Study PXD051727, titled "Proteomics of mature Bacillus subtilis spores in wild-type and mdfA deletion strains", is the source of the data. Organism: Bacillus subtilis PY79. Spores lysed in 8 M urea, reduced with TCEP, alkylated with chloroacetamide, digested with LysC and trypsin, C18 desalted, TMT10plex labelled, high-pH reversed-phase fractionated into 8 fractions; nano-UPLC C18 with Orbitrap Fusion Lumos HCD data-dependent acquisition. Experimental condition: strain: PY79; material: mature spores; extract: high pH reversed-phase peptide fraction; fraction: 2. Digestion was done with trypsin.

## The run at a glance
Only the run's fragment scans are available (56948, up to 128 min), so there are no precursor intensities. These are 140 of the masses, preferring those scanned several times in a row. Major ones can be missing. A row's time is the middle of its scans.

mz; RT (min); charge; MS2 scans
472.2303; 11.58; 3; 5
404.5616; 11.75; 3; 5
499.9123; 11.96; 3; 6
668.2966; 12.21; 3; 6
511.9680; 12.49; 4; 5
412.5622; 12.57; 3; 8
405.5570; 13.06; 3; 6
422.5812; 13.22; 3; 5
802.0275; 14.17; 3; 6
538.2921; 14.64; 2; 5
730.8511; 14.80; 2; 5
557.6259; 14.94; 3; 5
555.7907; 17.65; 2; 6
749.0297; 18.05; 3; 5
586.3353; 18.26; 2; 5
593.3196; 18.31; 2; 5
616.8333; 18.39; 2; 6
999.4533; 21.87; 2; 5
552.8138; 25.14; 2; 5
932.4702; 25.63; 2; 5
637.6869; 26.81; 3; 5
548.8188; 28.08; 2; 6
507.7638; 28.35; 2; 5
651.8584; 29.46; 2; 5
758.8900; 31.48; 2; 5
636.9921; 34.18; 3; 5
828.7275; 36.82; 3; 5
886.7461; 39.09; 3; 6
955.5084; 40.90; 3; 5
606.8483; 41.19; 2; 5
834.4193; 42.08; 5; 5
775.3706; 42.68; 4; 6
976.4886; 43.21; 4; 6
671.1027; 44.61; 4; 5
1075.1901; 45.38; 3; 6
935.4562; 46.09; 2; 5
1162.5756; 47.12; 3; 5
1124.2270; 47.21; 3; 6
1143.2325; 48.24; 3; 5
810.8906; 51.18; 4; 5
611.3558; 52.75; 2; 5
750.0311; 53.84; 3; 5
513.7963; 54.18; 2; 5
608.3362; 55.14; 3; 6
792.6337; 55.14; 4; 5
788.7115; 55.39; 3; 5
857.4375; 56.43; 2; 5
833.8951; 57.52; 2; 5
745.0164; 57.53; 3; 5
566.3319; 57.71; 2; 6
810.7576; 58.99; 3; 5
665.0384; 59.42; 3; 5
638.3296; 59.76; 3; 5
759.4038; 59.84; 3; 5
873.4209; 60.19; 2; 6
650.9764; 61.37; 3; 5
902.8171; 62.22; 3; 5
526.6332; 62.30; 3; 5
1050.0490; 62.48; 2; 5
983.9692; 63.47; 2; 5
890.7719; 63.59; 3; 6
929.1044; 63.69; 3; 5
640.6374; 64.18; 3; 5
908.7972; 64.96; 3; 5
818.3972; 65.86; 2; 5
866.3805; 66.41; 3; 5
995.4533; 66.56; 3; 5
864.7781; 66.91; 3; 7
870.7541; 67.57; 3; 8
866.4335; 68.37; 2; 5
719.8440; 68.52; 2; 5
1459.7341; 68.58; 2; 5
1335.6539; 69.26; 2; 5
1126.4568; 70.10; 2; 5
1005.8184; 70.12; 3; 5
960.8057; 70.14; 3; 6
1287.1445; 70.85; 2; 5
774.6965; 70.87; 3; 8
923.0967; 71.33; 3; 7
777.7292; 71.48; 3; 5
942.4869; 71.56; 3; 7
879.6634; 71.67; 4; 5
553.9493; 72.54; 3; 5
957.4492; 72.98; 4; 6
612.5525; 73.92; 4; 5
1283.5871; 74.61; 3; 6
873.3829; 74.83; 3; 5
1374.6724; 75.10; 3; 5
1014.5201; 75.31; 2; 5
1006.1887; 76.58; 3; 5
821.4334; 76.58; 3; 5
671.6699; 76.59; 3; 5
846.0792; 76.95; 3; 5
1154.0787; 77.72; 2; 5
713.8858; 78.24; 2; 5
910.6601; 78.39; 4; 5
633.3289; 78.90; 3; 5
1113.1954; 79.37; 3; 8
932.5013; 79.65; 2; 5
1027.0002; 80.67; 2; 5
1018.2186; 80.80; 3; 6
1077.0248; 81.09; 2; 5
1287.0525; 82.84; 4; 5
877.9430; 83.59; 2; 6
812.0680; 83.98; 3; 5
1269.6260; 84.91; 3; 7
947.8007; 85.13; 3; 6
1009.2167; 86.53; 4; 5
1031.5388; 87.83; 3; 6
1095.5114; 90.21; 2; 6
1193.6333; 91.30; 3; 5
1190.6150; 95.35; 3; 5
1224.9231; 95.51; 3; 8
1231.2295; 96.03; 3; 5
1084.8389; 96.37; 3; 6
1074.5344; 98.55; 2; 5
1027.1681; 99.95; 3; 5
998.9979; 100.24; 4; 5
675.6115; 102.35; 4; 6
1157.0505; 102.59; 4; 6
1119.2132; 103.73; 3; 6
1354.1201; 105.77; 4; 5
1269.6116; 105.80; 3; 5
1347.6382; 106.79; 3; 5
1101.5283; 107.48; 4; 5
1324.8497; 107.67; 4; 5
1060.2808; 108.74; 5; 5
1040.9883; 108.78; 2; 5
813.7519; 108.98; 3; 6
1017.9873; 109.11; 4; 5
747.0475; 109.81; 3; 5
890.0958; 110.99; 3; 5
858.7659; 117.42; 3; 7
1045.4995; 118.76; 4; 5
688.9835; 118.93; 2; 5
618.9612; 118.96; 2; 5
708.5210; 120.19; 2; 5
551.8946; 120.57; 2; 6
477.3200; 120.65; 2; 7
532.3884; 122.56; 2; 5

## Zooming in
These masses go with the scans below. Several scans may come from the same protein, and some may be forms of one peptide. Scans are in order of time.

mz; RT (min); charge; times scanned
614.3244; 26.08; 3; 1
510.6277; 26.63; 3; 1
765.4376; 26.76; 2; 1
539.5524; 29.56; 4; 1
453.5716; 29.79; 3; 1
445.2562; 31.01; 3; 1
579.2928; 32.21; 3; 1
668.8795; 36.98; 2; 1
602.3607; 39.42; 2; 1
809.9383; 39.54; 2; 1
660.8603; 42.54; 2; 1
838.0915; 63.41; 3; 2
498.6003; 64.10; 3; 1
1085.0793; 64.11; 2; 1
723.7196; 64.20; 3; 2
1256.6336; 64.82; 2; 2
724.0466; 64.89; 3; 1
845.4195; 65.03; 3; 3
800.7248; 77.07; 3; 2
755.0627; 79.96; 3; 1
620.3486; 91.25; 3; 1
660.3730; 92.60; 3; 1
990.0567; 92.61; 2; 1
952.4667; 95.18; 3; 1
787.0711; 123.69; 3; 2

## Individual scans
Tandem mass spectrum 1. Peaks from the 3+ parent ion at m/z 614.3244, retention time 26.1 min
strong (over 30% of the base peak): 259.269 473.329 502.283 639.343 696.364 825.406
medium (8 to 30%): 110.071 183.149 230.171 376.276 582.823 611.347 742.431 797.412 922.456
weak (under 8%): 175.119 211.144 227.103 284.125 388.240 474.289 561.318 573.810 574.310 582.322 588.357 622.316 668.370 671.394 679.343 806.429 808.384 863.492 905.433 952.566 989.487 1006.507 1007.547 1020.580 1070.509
Proposed peptide: (+229.16)-ASNHGEPIAM(+15.99)DPK(+229.16)
Probability correct: 99%
Explained peaks:
mz,ion
473.329,y2
825.406,b6
696.364,b5
639.343,b4
502.283,b3
922.456,b7
611.347,a4
797.412,a6
230.171,tag ion
183.149,internal PI-CO
110.071,H immonium
376.276,y1
742.431,y5-CH4SO
622.316,b4-NH3
671.394,y4-CH4SO
806.429,y5
588.357,y3
474.289,a3
679.343,b5-NH3
905.433,b7-NH3
808.384,b6-NH3
211.144,internal PI
227.103,internal EP
668.370,a5
388.240,b2
952.566,y7-CH4SO
284.125,internal GEP

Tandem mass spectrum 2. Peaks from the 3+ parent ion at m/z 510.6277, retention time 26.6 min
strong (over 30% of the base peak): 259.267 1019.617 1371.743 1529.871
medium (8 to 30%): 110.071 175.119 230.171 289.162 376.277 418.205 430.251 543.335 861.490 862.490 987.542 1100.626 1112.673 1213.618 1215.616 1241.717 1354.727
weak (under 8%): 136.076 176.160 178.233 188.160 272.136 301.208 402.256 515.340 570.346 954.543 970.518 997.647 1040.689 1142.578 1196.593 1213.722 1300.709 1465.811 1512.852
Proposed peptide: (+229.16)-AELPK(+229.16)DENR
Probability correct: 99%
Explained peaks:
mz,ion
1529.871,precursor
1112.673,b6
230.171,tag ion
430.251,b2
418.205,y3
289.162,y2
1241.717,b7
543.335,b3
987.542,y6
175.119,y1
1100.626,y7
997.647,b5
1213.722,a7
272.136,y2-NH3
301.208,b1
570.346,internal PK(+229.16)D
515.340,a3
970.518,y6-NH3
402.256,a2

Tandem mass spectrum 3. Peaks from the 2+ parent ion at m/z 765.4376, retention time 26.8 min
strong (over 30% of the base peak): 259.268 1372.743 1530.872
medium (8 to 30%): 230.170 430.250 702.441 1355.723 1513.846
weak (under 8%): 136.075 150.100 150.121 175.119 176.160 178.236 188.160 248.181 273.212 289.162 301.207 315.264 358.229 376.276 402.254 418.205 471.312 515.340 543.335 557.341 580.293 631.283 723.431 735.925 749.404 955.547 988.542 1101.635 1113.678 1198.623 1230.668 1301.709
The same neutral mass as scan 2, in a different charge state and at about the same time. Shared peaks include that scan's b1, b2, b3, y1, y2 and y3.
Proposed peptide: (+229.16)-AELPK(+229.16)DENR
Probability correct: 90%
Explained peaks:
mz,ion
230.170,tag ion
430.250,b2
418.205,y3
175.119,y1
289.162,y2
301.207,b1
273.212,a1
543.335,b3
402.254,a2
515.340,a3

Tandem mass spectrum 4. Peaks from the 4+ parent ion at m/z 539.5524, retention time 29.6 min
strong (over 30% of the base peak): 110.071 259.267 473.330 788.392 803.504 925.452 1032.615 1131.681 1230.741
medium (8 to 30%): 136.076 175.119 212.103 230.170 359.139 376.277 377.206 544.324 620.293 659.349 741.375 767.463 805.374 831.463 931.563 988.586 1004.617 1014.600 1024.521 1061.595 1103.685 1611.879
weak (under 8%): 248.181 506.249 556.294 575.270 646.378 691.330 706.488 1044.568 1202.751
Proposed peptide: (+229.16)-K(+229.16)TN(+0.98)QTVVHEDNAAIR
Probability correct: 95%
Explained peaks:
mz,ion
803.504,b3
1032.615,b5
1131.681,b6
110.071,H immonium
1230.741,b7
925.452,y8
788.392,y7
931.563,b4
1103.685,a6
544.324,y5
659.349,y6
1014.600,b5-H2O
230.170,tag ion
1004.617,a5
175.119,y1
1611.879,b10
1024.521,y9
1202.751,a7

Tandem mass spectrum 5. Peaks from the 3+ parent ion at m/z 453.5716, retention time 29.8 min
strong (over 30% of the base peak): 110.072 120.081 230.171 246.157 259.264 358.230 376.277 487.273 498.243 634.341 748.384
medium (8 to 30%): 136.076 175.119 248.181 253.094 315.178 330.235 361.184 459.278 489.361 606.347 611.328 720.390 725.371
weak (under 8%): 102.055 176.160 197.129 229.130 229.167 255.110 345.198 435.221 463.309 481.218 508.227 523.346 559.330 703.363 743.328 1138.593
Proposed peptide: (+229.16)-QEFNIHDAR
Probability correct: 99%
Explained peaks:
mz,ion
487.273,b2
246.157,y2
748.384,b4
110.072,H immonium
498.243,y4
120.081,F immonium
230.171,tag ion
358.230,b1
634.341,b3
361.184,y3
459.278,a2
175.119,y1
720.390,a4
606.347,a3
253.094,internal HD
330.235,a1
611.328,y5
725.371,y6
102.055,E immonium
481.218,y4-NH3
229.130,y2-NH3

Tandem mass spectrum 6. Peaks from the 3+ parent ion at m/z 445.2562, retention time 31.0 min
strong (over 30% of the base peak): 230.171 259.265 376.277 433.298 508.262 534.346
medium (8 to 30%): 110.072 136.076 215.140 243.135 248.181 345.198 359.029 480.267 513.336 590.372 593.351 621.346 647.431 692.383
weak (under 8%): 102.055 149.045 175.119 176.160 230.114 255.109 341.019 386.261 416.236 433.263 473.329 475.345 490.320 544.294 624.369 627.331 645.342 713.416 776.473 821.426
Proposed peptide: (+229.16)-DYIAEHK(+229.16)
Probability correct: 99%
Explained peaks:
mz,ion
376.277,y1
230.171,tag ion
508.262,b2
513.336,y2
621.346,b3
345.198,b1
110.072,H immonium
692.383,b4
480.267,a2
136.076,Y immonium
593.351,a3
821.426,b5
624.369,y3-H2O
102.055,E immonium
713.416,y4

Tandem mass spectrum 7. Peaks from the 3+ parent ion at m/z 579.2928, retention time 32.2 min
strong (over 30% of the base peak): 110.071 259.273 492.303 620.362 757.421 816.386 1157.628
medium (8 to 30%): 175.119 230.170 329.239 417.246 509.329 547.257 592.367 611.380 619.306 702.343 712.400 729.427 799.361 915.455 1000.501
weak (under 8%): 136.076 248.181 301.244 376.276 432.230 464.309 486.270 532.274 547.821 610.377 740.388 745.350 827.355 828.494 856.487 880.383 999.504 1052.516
Proposed peptide: (+229.16)-VYQHVNM(+15.99)SDLER
Probability correct: 99%
Explained peaks:
mz,ion
620.362,b3
110.071,H immonium
816.386,y7-CH4SO
757.421,b4
492.303,b2
417.246,y3
915.455,y8-CH4SO
230.170,tag ion
329.239,b1
592.367,a3
729.427,a4
175.119,y1
702.343,y6-CH4SO
619.306,y5
856.487,b5
532.274,y4
301.244,a1
880.383,y7
136.076,Y immonium
1052.516,y9-CH4SO
740.388,b4-NH3
828.494,a5
464.309,a2

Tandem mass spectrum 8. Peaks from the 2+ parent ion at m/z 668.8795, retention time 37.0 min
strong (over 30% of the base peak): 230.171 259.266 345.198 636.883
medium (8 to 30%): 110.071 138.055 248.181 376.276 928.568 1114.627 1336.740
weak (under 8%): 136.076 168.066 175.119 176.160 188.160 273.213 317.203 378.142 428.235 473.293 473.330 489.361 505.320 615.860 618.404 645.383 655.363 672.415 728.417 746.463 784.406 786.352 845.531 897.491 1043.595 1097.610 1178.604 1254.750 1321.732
Proposed peptide: (+229.16)-N(+0.98)M(+15.99)VQELK(+229.16)
Probability correct: 99%
Explained peaks:
mz,ion
636.883,precursor-CH4SO(2+)
345.198,b1
230.171,tag ion
928.568,y6-CH4SO
376.276,y1
317.203,a1
489.361,y2
784.406,b5-CH4SO
746.463,y4
618.404,y3
897.491,b6-CH4SO
845.531,y5
655.363,b4-CH4SO
428.235,b2-CH4SO

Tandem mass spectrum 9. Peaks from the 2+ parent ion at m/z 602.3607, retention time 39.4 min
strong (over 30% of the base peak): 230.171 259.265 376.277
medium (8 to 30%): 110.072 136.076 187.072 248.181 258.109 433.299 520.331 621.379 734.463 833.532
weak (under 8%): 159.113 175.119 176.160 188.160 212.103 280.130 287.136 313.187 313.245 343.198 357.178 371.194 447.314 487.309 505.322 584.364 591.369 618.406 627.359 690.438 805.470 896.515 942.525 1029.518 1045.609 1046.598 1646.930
Proposed peptide: GEAIVITSGK(+229.16)
Probability correct: 99%
Explained peaks:
mz,ion
230.171,tag ion
376.277,y1
621.379,y4
258.109,b3
734.463,y5
520.331,y3
433.299,y2
187.072,b2
833.532,y6
371.194,b4
343.198,a4

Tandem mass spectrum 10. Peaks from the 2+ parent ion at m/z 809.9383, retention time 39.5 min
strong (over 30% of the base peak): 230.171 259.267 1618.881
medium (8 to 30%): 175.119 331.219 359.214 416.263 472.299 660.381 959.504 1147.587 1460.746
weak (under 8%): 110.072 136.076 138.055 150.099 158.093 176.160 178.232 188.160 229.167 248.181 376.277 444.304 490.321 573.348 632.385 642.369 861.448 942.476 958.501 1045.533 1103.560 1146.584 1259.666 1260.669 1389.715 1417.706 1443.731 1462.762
Proposed peptide: (+229.16)-EITSPGGTTEAGLR isolated at M+1
Probability correct: 99%
Explained peaks:
mz,ion
230.171,tag ion
359.214,b1
175.119,y1
472.299,b2
959.504,y10 isotope
416.263,y4
660.381,b4
1147.587,y12 isotope
331.219,a1
573.348,b3
1260.669,y13 isotope
958.501,y10
1045.533,y11
642.369,b4-H2O
1259.666,y13
444.304,a2
632.385,a4
158.093,y1-NH3
1146.584,y12
861.448,y9

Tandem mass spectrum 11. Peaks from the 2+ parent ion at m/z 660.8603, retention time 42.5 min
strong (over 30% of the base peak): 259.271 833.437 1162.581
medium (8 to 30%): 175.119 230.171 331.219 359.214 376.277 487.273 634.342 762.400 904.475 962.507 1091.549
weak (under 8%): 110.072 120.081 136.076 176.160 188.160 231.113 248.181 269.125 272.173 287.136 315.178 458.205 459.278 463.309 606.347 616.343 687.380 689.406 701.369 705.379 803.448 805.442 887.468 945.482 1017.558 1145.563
Proposed peptide: (+229.16)-EQFAGAALER
Probability correct: 99%
Explained peaks:
mz,ion
833.437,b6
230.171,tag ion
762.400,b5
175.119,y1
904.475,b7
962.507,y9
359.214,b1
487.273,b2
634.342,b3
331.219,a1
705.379,b4
687.380,y7
805.442,a6
606.347,a3
1017.558,b8
945.482,y9-NH3
120.081,F immonium
616.343,y6
459.278,a2
287.136,y2-NH3

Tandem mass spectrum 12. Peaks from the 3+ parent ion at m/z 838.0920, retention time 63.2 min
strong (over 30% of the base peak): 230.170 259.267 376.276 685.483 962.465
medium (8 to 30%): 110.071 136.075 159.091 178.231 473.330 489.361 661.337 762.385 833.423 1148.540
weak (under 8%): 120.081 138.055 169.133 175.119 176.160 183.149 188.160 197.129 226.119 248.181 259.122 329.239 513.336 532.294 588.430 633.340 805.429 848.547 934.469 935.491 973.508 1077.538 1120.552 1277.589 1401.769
Proposed peptide: (+229.16)-TSNETAEWEDGNTYPVIK(+229.16)
Probability correct: 99%
Explained peaks:
mz,ion
685.483,y4
376.276,y1
230.170,tag ion
962.465,b7
489.361,y2
833.423,b6
136.075,Y immonium
762.385,b5
159.091,W immonium
661.337,b4
1148.540,b8
934.469,a7
588.430,y3
169.133,internal PV-CO
197.129,internal PV
532.294,b3
1277.589,b9
848.547,y5
1120.552,a8
805.429,a6
633.340,a4

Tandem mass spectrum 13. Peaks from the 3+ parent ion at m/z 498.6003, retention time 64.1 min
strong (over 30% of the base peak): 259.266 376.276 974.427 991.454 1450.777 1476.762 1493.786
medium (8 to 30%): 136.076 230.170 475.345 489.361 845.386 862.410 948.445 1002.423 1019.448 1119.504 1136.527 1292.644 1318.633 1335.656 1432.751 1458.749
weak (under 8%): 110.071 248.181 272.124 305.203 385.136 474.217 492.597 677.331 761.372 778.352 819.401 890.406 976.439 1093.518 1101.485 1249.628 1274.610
Proposed peptide: (+229.16)-FFS(+79.97)AGADIK(+229.16)
Probability correct: 35%
Explained peaks:
mz,ion
1493.786,precursor
376.276,y1
862.410,a6
230.170,tag ion
489.361,y2
492.597,precursor-H2O(3+)
890.406,b6

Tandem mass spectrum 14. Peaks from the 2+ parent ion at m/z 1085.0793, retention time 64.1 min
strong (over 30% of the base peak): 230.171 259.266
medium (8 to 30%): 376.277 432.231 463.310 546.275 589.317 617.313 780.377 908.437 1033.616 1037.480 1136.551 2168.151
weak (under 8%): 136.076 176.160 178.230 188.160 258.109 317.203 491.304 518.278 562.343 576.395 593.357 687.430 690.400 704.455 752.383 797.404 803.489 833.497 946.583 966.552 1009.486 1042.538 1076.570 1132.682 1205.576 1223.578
Proposed peptide: (+229.16)-SDNAYQEVSLEQLSK(+229.16)
Probability correct: 99%
Explained peaks:
mz,ion
230.171,tag ion
1037.480,b7
376.277,y1
432.231,b2
617.313,b4
908.437,b6
780.377,b5
546.275,b3
463.310,y2
589.317,a4
1033.616,y7
1136.551,b8
752.383,a5
704.455,y4
576.395,y3
833.497,y5
1223.578,b9
1009.486,a7
136.076,Y immonium
1205.576,b9-H2O
1132.682,y8
946.583,y6
317.203,b1
518.278,a3
258.109,internal QE
687.430,y4-NH3
1076.570,precursor-NH3(2+)

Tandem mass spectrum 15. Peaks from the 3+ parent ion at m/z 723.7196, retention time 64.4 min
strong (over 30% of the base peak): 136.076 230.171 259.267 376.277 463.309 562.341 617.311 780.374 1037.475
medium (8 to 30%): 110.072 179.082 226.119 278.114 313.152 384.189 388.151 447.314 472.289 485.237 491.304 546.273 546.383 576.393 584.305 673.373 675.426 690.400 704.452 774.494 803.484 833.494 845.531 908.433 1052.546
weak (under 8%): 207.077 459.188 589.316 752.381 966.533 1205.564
Same neutral mass as scan 14, in a different charge state and at about the same time. The peaks in common include that scan's b5, b6, b7, y1, y2, y3, y4 and y5.
Proposed peptide: (+229.16)-SDNAYQEVSLEQLSK(+229.16)
Probability correct: 99%
Explained peaks:
mz,ion
376.277,y1
136.076,Y immonium
230.171,tag ion
617.311,b4
463.309,y2
780.374,b5
1037.475,b7
908.433,b6
576.393,y3
546.273,b3
704.452,y4
833.494,y5
589.316,a4
752.381,a5
1205.564,b9-H2O

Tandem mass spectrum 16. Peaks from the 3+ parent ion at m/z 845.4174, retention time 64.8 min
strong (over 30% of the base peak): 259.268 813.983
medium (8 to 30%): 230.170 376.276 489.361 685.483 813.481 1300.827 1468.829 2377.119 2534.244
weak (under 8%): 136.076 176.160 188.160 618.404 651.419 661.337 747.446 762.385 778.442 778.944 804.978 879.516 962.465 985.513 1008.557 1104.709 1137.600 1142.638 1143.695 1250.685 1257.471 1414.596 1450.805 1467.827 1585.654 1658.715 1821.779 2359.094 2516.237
Proposed peptide: (+229.16)-TSNETAEWEDGNTYPVIK(+229.16) with a sodium ion in place of a proton (+21.982 Da); the site is not settled
Probability correct: 40%
Explained peaks:
mz,ion
230.170,tag ion
376.276,y1
2534.244,precursor
489.361,y2
685.483,y4
1414.596,b10
962.465,b7
136.076,Y immonium
1585.654,b12
762.385,b5
661.337,b4

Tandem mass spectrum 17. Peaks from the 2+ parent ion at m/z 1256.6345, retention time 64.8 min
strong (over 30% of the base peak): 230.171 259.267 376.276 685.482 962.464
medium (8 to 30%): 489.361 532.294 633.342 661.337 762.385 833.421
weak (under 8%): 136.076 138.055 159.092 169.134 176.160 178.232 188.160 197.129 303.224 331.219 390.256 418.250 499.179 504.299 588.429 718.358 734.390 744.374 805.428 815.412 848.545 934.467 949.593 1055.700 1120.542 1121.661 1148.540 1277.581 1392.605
Same neutral mass as scan 12, at another charge, but 2 min later. The peaks in common include scan 12's b7, b8, b9, y1, y2, y3, y4 and y5.
Proposed peptide: (+229.16)-TSNETAEWEDGNTYPVIK(+229.16)
Probability correct: 99%
Explained peaks:
mz,ion
685.482,y4
230.171,tag ion
376.276,y1
962.464,b7
489.361,y2
762.385,b5
661.337,b4
833.421,b6
633.342,a4
532.294,b3
1148.540,b8
934.467,a7
848.545,y5
331.219,b1
418.250,b2
805.428,a6
1277.581,b9
734.390,a5
1392.605,b10
159.092,W immonium
949.593,y6
303.224,a1
504.299,a3
136.076,Y immonium
169.134,internal PV-CO
197.129,internal PV
588.429,y3
1120.542,a8
390.256,a2
815.412,b6-H2O
744.374,b5-H2O

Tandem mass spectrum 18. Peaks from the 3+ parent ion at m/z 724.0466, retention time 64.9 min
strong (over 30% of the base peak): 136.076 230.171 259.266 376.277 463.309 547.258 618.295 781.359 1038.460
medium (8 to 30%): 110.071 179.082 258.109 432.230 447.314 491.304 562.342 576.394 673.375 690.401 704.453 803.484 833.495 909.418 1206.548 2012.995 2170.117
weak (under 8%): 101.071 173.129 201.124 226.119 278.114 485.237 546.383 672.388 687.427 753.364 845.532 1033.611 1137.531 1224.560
Compared with scan 14, this peptide measures about 0.97 Da heavier. Shared peaks include that scan's b2, y1, y2, y3, y4, y5 and y7. Shifted by that mass: that scan's b3 to 547.258, b4 to 618.295, b5 to 781.359, b6 to 909.418, b7 to 1038.460.
Proposed peptide: (+229.16)-SDN(+0.98)AYQEVSLEQLSK(+229.16)
Probability correct: 99%
Explained peaks:
mz,ion
376.277,y1
463.309,y2
618.295,b4
136.076,Y immonium
1038.460,b7
781.359,b5
230.171,tag ion
547.258,b3
909.418,b6
576.394,y3
704.453,y4
1206.548,b9-H2O
432.230,b2
833.495,y5
258.109,internal QE
1137.531,b8
687.427,y4-NH3
173.129,internal SL-CO
753.364,a5
1224.560,b9
1033.611,y7
101.071,Q immonium
201.124,internal SL

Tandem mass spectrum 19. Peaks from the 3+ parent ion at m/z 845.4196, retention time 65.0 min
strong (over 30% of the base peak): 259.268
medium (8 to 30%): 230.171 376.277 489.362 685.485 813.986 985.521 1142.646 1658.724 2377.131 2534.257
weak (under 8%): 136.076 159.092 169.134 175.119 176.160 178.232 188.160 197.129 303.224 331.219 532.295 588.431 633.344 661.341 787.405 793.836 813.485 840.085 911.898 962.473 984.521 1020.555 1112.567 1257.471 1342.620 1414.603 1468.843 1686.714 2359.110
Compared with scan 17, the neutral mass is about 21.98 Da heavier. The peaks in common include that scan's b1, b3, b4, b7, y1, y2, y3 and y4. Moved by the same mass: that scan's b10 to 1414.603.
Proposed peptide: (+229.16)-TSNETAEWEDGNTYPVIK(+229.16) plus a sodium ion in place of a proton (+21.982 Da), site not determined
Probability correct: 90%
Explained peaks:
mz,ion
230.171,tag ion
2534.257,precursor
376.277,y1
685.485,y4
1658.724,a13
489.362,y2
1414.603,b10
661.341,b4
962.473,b7
331.219,b1
136.076,Y immonium
303.224,a1
633.344,a4
588.431,y3
532.295,b3
159.092,W immonium
1686.714,b13

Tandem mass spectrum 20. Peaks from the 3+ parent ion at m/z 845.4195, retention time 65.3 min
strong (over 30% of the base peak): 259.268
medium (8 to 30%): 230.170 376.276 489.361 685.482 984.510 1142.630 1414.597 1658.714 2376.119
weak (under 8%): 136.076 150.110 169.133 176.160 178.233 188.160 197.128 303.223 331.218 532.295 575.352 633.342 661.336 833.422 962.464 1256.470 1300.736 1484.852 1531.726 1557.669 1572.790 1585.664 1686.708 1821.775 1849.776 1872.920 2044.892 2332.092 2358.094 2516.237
Same precursor as scan 19 and at about the same time. Shared peaks include scan 19's b3, b4, b7, b10, b13, y1, y2 and y4.
Proposed peptide: (+229.16)-TSNETAEWEDGNTYPVIK(+229.16) + a sodium ion in place of a proton (+21.982 Da) (site open)
Probability correct: 90%
Explained peaks:
mz,ion
230.170,tag ion
376.276,y1
685.482,y4
1658.714,a13
489.361,y2
1414.597,b10
1821.775,a14
962.464,b7
1585.664,b12
1686.708,b13
1572.790,y11
136.076,Y immonium
661.336,b4
1557.669,a12
331.218,b1
633.342,a4
833.422,b6
1849.776,b14
532.295,b3
303.223,a1

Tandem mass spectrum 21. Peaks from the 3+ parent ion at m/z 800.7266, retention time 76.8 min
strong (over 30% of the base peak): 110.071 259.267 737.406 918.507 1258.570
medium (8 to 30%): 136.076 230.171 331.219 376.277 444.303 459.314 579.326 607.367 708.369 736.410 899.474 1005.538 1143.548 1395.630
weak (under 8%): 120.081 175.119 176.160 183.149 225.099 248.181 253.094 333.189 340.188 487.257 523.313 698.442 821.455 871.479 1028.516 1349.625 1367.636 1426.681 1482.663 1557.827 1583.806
Proposed peptide: (+229.16)-TLYEYEDDHSPIEFVTGR
Probability correct: 99%
Explained peaks:
mz,ion
918.507,y8
1258.570,b8
110.071,H immonium
736.410,b4
1005.538,y9
230.171,tag ion
136.076,Y immonium
607.367,b3
444.303,b2
579.326,y5
1143.548,b7
899.474,b5
708.369,y6
331.219,b1
1395.630,b9
1028.516,b6
175.119,y1
1482.663,b10
340.188,internal PIE
487.257,internal PIEF
225.099,internal HS
821.455,y7
253.094,internal DH
1367.636,a9
120.081,F immonium
871.479,a5
333.189,y3

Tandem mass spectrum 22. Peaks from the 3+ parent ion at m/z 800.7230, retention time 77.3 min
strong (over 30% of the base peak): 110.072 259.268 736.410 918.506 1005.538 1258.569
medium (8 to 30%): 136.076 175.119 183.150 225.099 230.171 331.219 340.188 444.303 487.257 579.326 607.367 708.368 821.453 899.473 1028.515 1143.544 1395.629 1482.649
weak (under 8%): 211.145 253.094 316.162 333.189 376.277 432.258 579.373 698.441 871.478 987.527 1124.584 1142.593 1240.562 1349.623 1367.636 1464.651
The same precursor as scan 21. Shared peaks include that scan's b10, y1, y3, y5, y6, y7, y8 and y9.
Proposed peptide: (+229.16)-TLYEYEDDHSPIEFVTGR
Probability correct: 99%
Explained peaks:
mz,ion
918.506,y8
1258.569,b8
736.410,b4
110.072,H immonium
1005.538,y9
607.367,b3
899.473,b5
444.303,b2
1143.544,b7
579.326,y5
136.076,Y immonium
230.171,tag ion
708.368,y6
1028.515,b6
331.219,b1
821.453,y7
1395.629,b9
340.188,internal PIE
487.257,internal PIEF
225.099,internal HS
183.150,internal PI-CO
1482.649,b10
175.119,y1
1367.636,a9
253.094,internal DH
1124.584,y10-H2O
871.478,a5
211.145,internal PI
987.527,y9-H2O
1464.651,b10-H2O
1142.593,y10
333.189,y3
316.162,y3-NH3
579.373,a3
1240.562,b8-H2O
432.258,y4

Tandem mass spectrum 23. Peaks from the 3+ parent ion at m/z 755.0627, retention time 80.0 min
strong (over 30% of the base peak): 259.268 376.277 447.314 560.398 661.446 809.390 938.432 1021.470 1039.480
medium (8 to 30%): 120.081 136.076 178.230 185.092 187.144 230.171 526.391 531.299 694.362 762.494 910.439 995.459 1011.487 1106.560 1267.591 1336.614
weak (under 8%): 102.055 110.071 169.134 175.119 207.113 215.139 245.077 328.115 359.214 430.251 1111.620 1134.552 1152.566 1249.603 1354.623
Proposed peptide: (+229.16)-EATYDETIDSFTTIAK(+229.16)
Probability correct: 99%
Explained peaks:
mz,ion
447.314,y2
1039.480,b7
809.390,b5
1021.470,b7-H2O
938.432,b6
376.277,y1
560.398,y3
661.446,y4
694.362,b4
230.171,tag ion
762.494,y5
120.081,F immonium
531.299,b3
1267.591,b9
1336.614,b10-H2O
136.076,Y immonium
910.439,a6
187.144,internal TI-CO
1011.487,a7
430.251,b2
1152.566,b8
1111.620,y8
359.214,b1
1354.623,b10
102.055,E immonium
215.139,internal TI
245.077,internal DE
1134.552,b8-H2O

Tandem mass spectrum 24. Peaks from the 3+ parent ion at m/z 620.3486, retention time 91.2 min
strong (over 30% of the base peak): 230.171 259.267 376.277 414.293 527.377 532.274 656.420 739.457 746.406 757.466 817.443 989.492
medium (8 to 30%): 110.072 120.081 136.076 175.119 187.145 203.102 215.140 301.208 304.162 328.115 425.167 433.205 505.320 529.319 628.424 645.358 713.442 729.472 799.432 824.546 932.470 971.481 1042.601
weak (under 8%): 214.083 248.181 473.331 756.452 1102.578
Proposed peptide: (+229.16)-ALLETIGDATLVEER
Probability correct: 99%
Explained peaks:
mz,ion
656.420,b4
757.466,b5
989.492,y9
739.457,b5-H2O
527.377,b3
230.171,tag ion
414.293,b2
817.443,y7
532.274,y4
746.406,y6
645.358,y5
175.119,y1
304.162,y2
932.470,y8
971.481,y9-H2O
187.145,internal TI-CO
301.208,b1
628.424,a4
433.205,y3
729.472,a5
799.432,y7-H2O
1042.601,b8
215.140,internal TI
1102.578,y10

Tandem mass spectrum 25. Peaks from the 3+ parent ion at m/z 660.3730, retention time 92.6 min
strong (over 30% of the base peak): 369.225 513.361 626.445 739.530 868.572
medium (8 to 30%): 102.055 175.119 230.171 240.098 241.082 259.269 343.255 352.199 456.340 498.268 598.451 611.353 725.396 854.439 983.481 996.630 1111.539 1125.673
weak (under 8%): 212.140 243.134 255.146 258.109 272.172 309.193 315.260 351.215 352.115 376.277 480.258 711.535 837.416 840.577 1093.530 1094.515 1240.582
Proposed peptide: (+229.16)-IIGLLEQEENIEPPR
Probability correct: 99%
Explained peaks:
mz,ion
626.445,b4
369.225,y3
739.530,b5
513.361,b3
868.572,b6
854.439,y7
598.451,a4
725.396,y6
983.481,y8
175.119,y1
343.255,b1
498.268,y4
352.199,y3-NH3
456.340,b2
996.630,b7
230.171,tag ion
240.098,internal EQ-H2O
611.353,y5
1125.673,b8
102.055,E immonium
1111.539,y9
315.260,a1
258.109,internal EQ
255.146,y2-NH3
1094.515,y9-NH3
243.134,internal LE
272.172,y2
711.535,a5
840.577,a6
351.215,y3-H2O
480.258,y4-H2O
1240.582,y10
837.416,y7-NH3
1093.530,y9-H2O

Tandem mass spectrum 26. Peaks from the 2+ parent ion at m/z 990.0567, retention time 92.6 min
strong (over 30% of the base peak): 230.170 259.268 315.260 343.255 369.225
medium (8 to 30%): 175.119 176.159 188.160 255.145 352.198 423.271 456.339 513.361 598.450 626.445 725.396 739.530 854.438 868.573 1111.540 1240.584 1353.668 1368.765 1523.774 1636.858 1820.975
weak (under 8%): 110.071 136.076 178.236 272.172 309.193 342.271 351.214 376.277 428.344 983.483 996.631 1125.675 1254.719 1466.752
Same neutral mass as scan 25, in a different charge state and at about the same time. Recurring here: scan 25's y1, y2, y3, y6, y7, y8, y9 and y10.
Proposed peptide: (+229.16)-IIGLLEQEENIEPPR
Probability correct: 99%
Explained peaks:
mz,ion
230.170,tag ion
369.225,y3
343.255,b1
315.260,a1
513.361,b3
626.445,b4
352.198,y3-NH3
739.530,b5
175.119,y1
1636.858,y14
456.339,b2
1523.774,y13
868.573,b6
255.145,y2-NH3
1353.668,y11
1111.540,y9
725.396,y6
598.450,a4
854.438,y7
1240.584,y10
1368.765,b10
996.631,b7
1125.675,b8
428.344,a2
1466.752,y12
1254.719,b9
983.483,y8
351.214,y3-H2O
272.172,y2

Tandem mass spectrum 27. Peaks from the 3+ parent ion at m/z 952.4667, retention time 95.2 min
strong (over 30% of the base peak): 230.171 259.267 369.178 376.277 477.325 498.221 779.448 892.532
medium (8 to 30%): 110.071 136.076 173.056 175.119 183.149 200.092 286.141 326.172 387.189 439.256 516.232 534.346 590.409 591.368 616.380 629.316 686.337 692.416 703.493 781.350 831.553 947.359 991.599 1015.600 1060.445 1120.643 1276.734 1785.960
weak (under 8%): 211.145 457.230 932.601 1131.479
Proposed peptide: no peptide assigned

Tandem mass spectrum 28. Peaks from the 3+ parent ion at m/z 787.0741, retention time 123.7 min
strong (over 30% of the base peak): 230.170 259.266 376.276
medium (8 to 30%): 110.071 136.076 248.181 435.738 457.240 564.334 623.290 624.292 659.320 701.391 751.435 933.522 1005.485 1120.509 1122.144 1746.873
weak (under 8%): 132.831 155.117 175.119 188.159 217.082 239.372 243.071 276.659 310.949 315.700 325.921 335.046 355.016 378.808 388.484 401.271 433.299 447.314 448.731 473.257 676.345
Proposed peptide: no peptide assigned

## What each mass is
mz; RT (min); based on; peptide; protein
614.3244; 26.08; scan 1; (+229.16)-ASNHGEPIAM(+15.99)DPK(+229.16); minD
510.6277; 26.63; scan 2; (+229.16)-AELPK(+229.16)DENR; yfmC
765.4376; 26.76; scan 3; (+229.16)-AELPK(+229.16)DENR; yfmC
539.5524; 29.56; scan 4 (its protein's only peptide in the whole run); (+229.16)-K(+229.16)TN(+0.98)QTVVHEDNAAIR; rpmD (rests on one peptide)
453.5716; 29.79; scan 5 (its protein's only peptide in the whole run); (+229.16)-QEFNIHDAR; chaA (rests on one peptide)
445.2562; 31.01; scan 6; (+229.16)-DYIAEHK(+229.16); yjbM
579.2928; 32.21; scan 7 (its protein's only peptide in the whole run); (+229.16)-VYQHVNM(+15.99)SDLER; kbl (rests on one peptide)
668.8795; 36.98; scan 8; (+229.16)-N(+0.98)M(+15.99)VQELK(+229.16); minD
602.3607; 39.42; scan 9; GEAIVITSGK(+229.16); minD
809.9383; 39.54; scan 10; (+229.16)-EITSPGGTTEAGLR isolated at M+1; proI
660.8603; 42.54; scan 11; (+229.16)-EQFAGAALER; proI
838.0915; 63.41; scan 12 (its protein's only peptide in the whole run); (+229.16)-TSNETAEWEDGNTYPVIK(+229.16); rpmE2 (rests on one peptide)
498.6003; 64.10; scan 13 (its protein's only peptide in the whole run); (+229.16)-FFS(+79.97)AGADIK(+229.16) (only a guess); fadB, if the peptide is right (rests on one peptide)
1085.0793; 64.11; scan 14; (+229.16)-SDNAYQEVSLEQLSK(+229.16); yfmC
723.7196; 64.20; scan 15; (+229.16)-SDNAYQEVSLEQLSK(+229.16); yfmC
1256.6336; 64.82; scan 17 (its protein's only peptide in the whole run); (+229.16)-TSNETAEWEDGNTYPVIK(+229.16); rpmE2 (rests on one peptide)
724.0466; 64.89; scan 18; (+229.16)-SDN(+0.98)AYQEVSLEQLSK(+229.16); yfmC
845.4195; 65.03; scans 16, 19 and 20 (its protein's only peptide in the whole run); (+229.16)-TSNETAEWEDGNTYPVIK(+229.16) and a sodium ion in place of a proton (+21.982 Da), position not fixed by the fragments; rpmE2 (rests on one peptide)
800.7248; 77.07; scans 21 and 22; (+229.16)-TLYEYEDDHSPIEFVTGR; yjbM
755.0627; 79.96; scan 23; (+229.16)-EATYDETIDSFTTIAK(+229.16); yfmC
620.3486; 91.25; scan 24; (+229.16)-ALLETIGDATLVEER; proI
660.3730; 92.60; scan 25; (+229.16)-IIGLLEQEENIEPPR; minD
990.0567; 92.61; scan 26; (+229.16)-IIGLLEQEENIEPPR; minD
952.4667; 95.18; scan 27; no label; -
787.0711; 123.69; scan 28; no label; -

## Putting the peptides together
- Scans 1, 8, 9, 25 and 26: 4 peptides of Septum site-determining protein MinD (minD, Q01464). These scans cover residues 2-11, 105-111, 156-170 and 213-225 of its 268 residues.
- Scans 2, 3, 14, 15, 18 and 23: 3 peptides of Fe(3+)-citrate-binding protein YfmC (yfmC, O34348). These scans cover residues 150-165, 189-197 and 233-247 of its 315 residues.
- Scans 6, 21 and 22: 2 peptides of GTP pyrophosphokinase YjbM (yjbM, O31611). These scans cover residues 29-46 and 106-112 of its 211 residues.
- Scans 10, 11 and 24: 3 peptides of Pyrroline-5-carboxylate reductase 2 (proI, P54552). These scans cover residues 148-162, 227-240 and 267-276 of its 278 residues.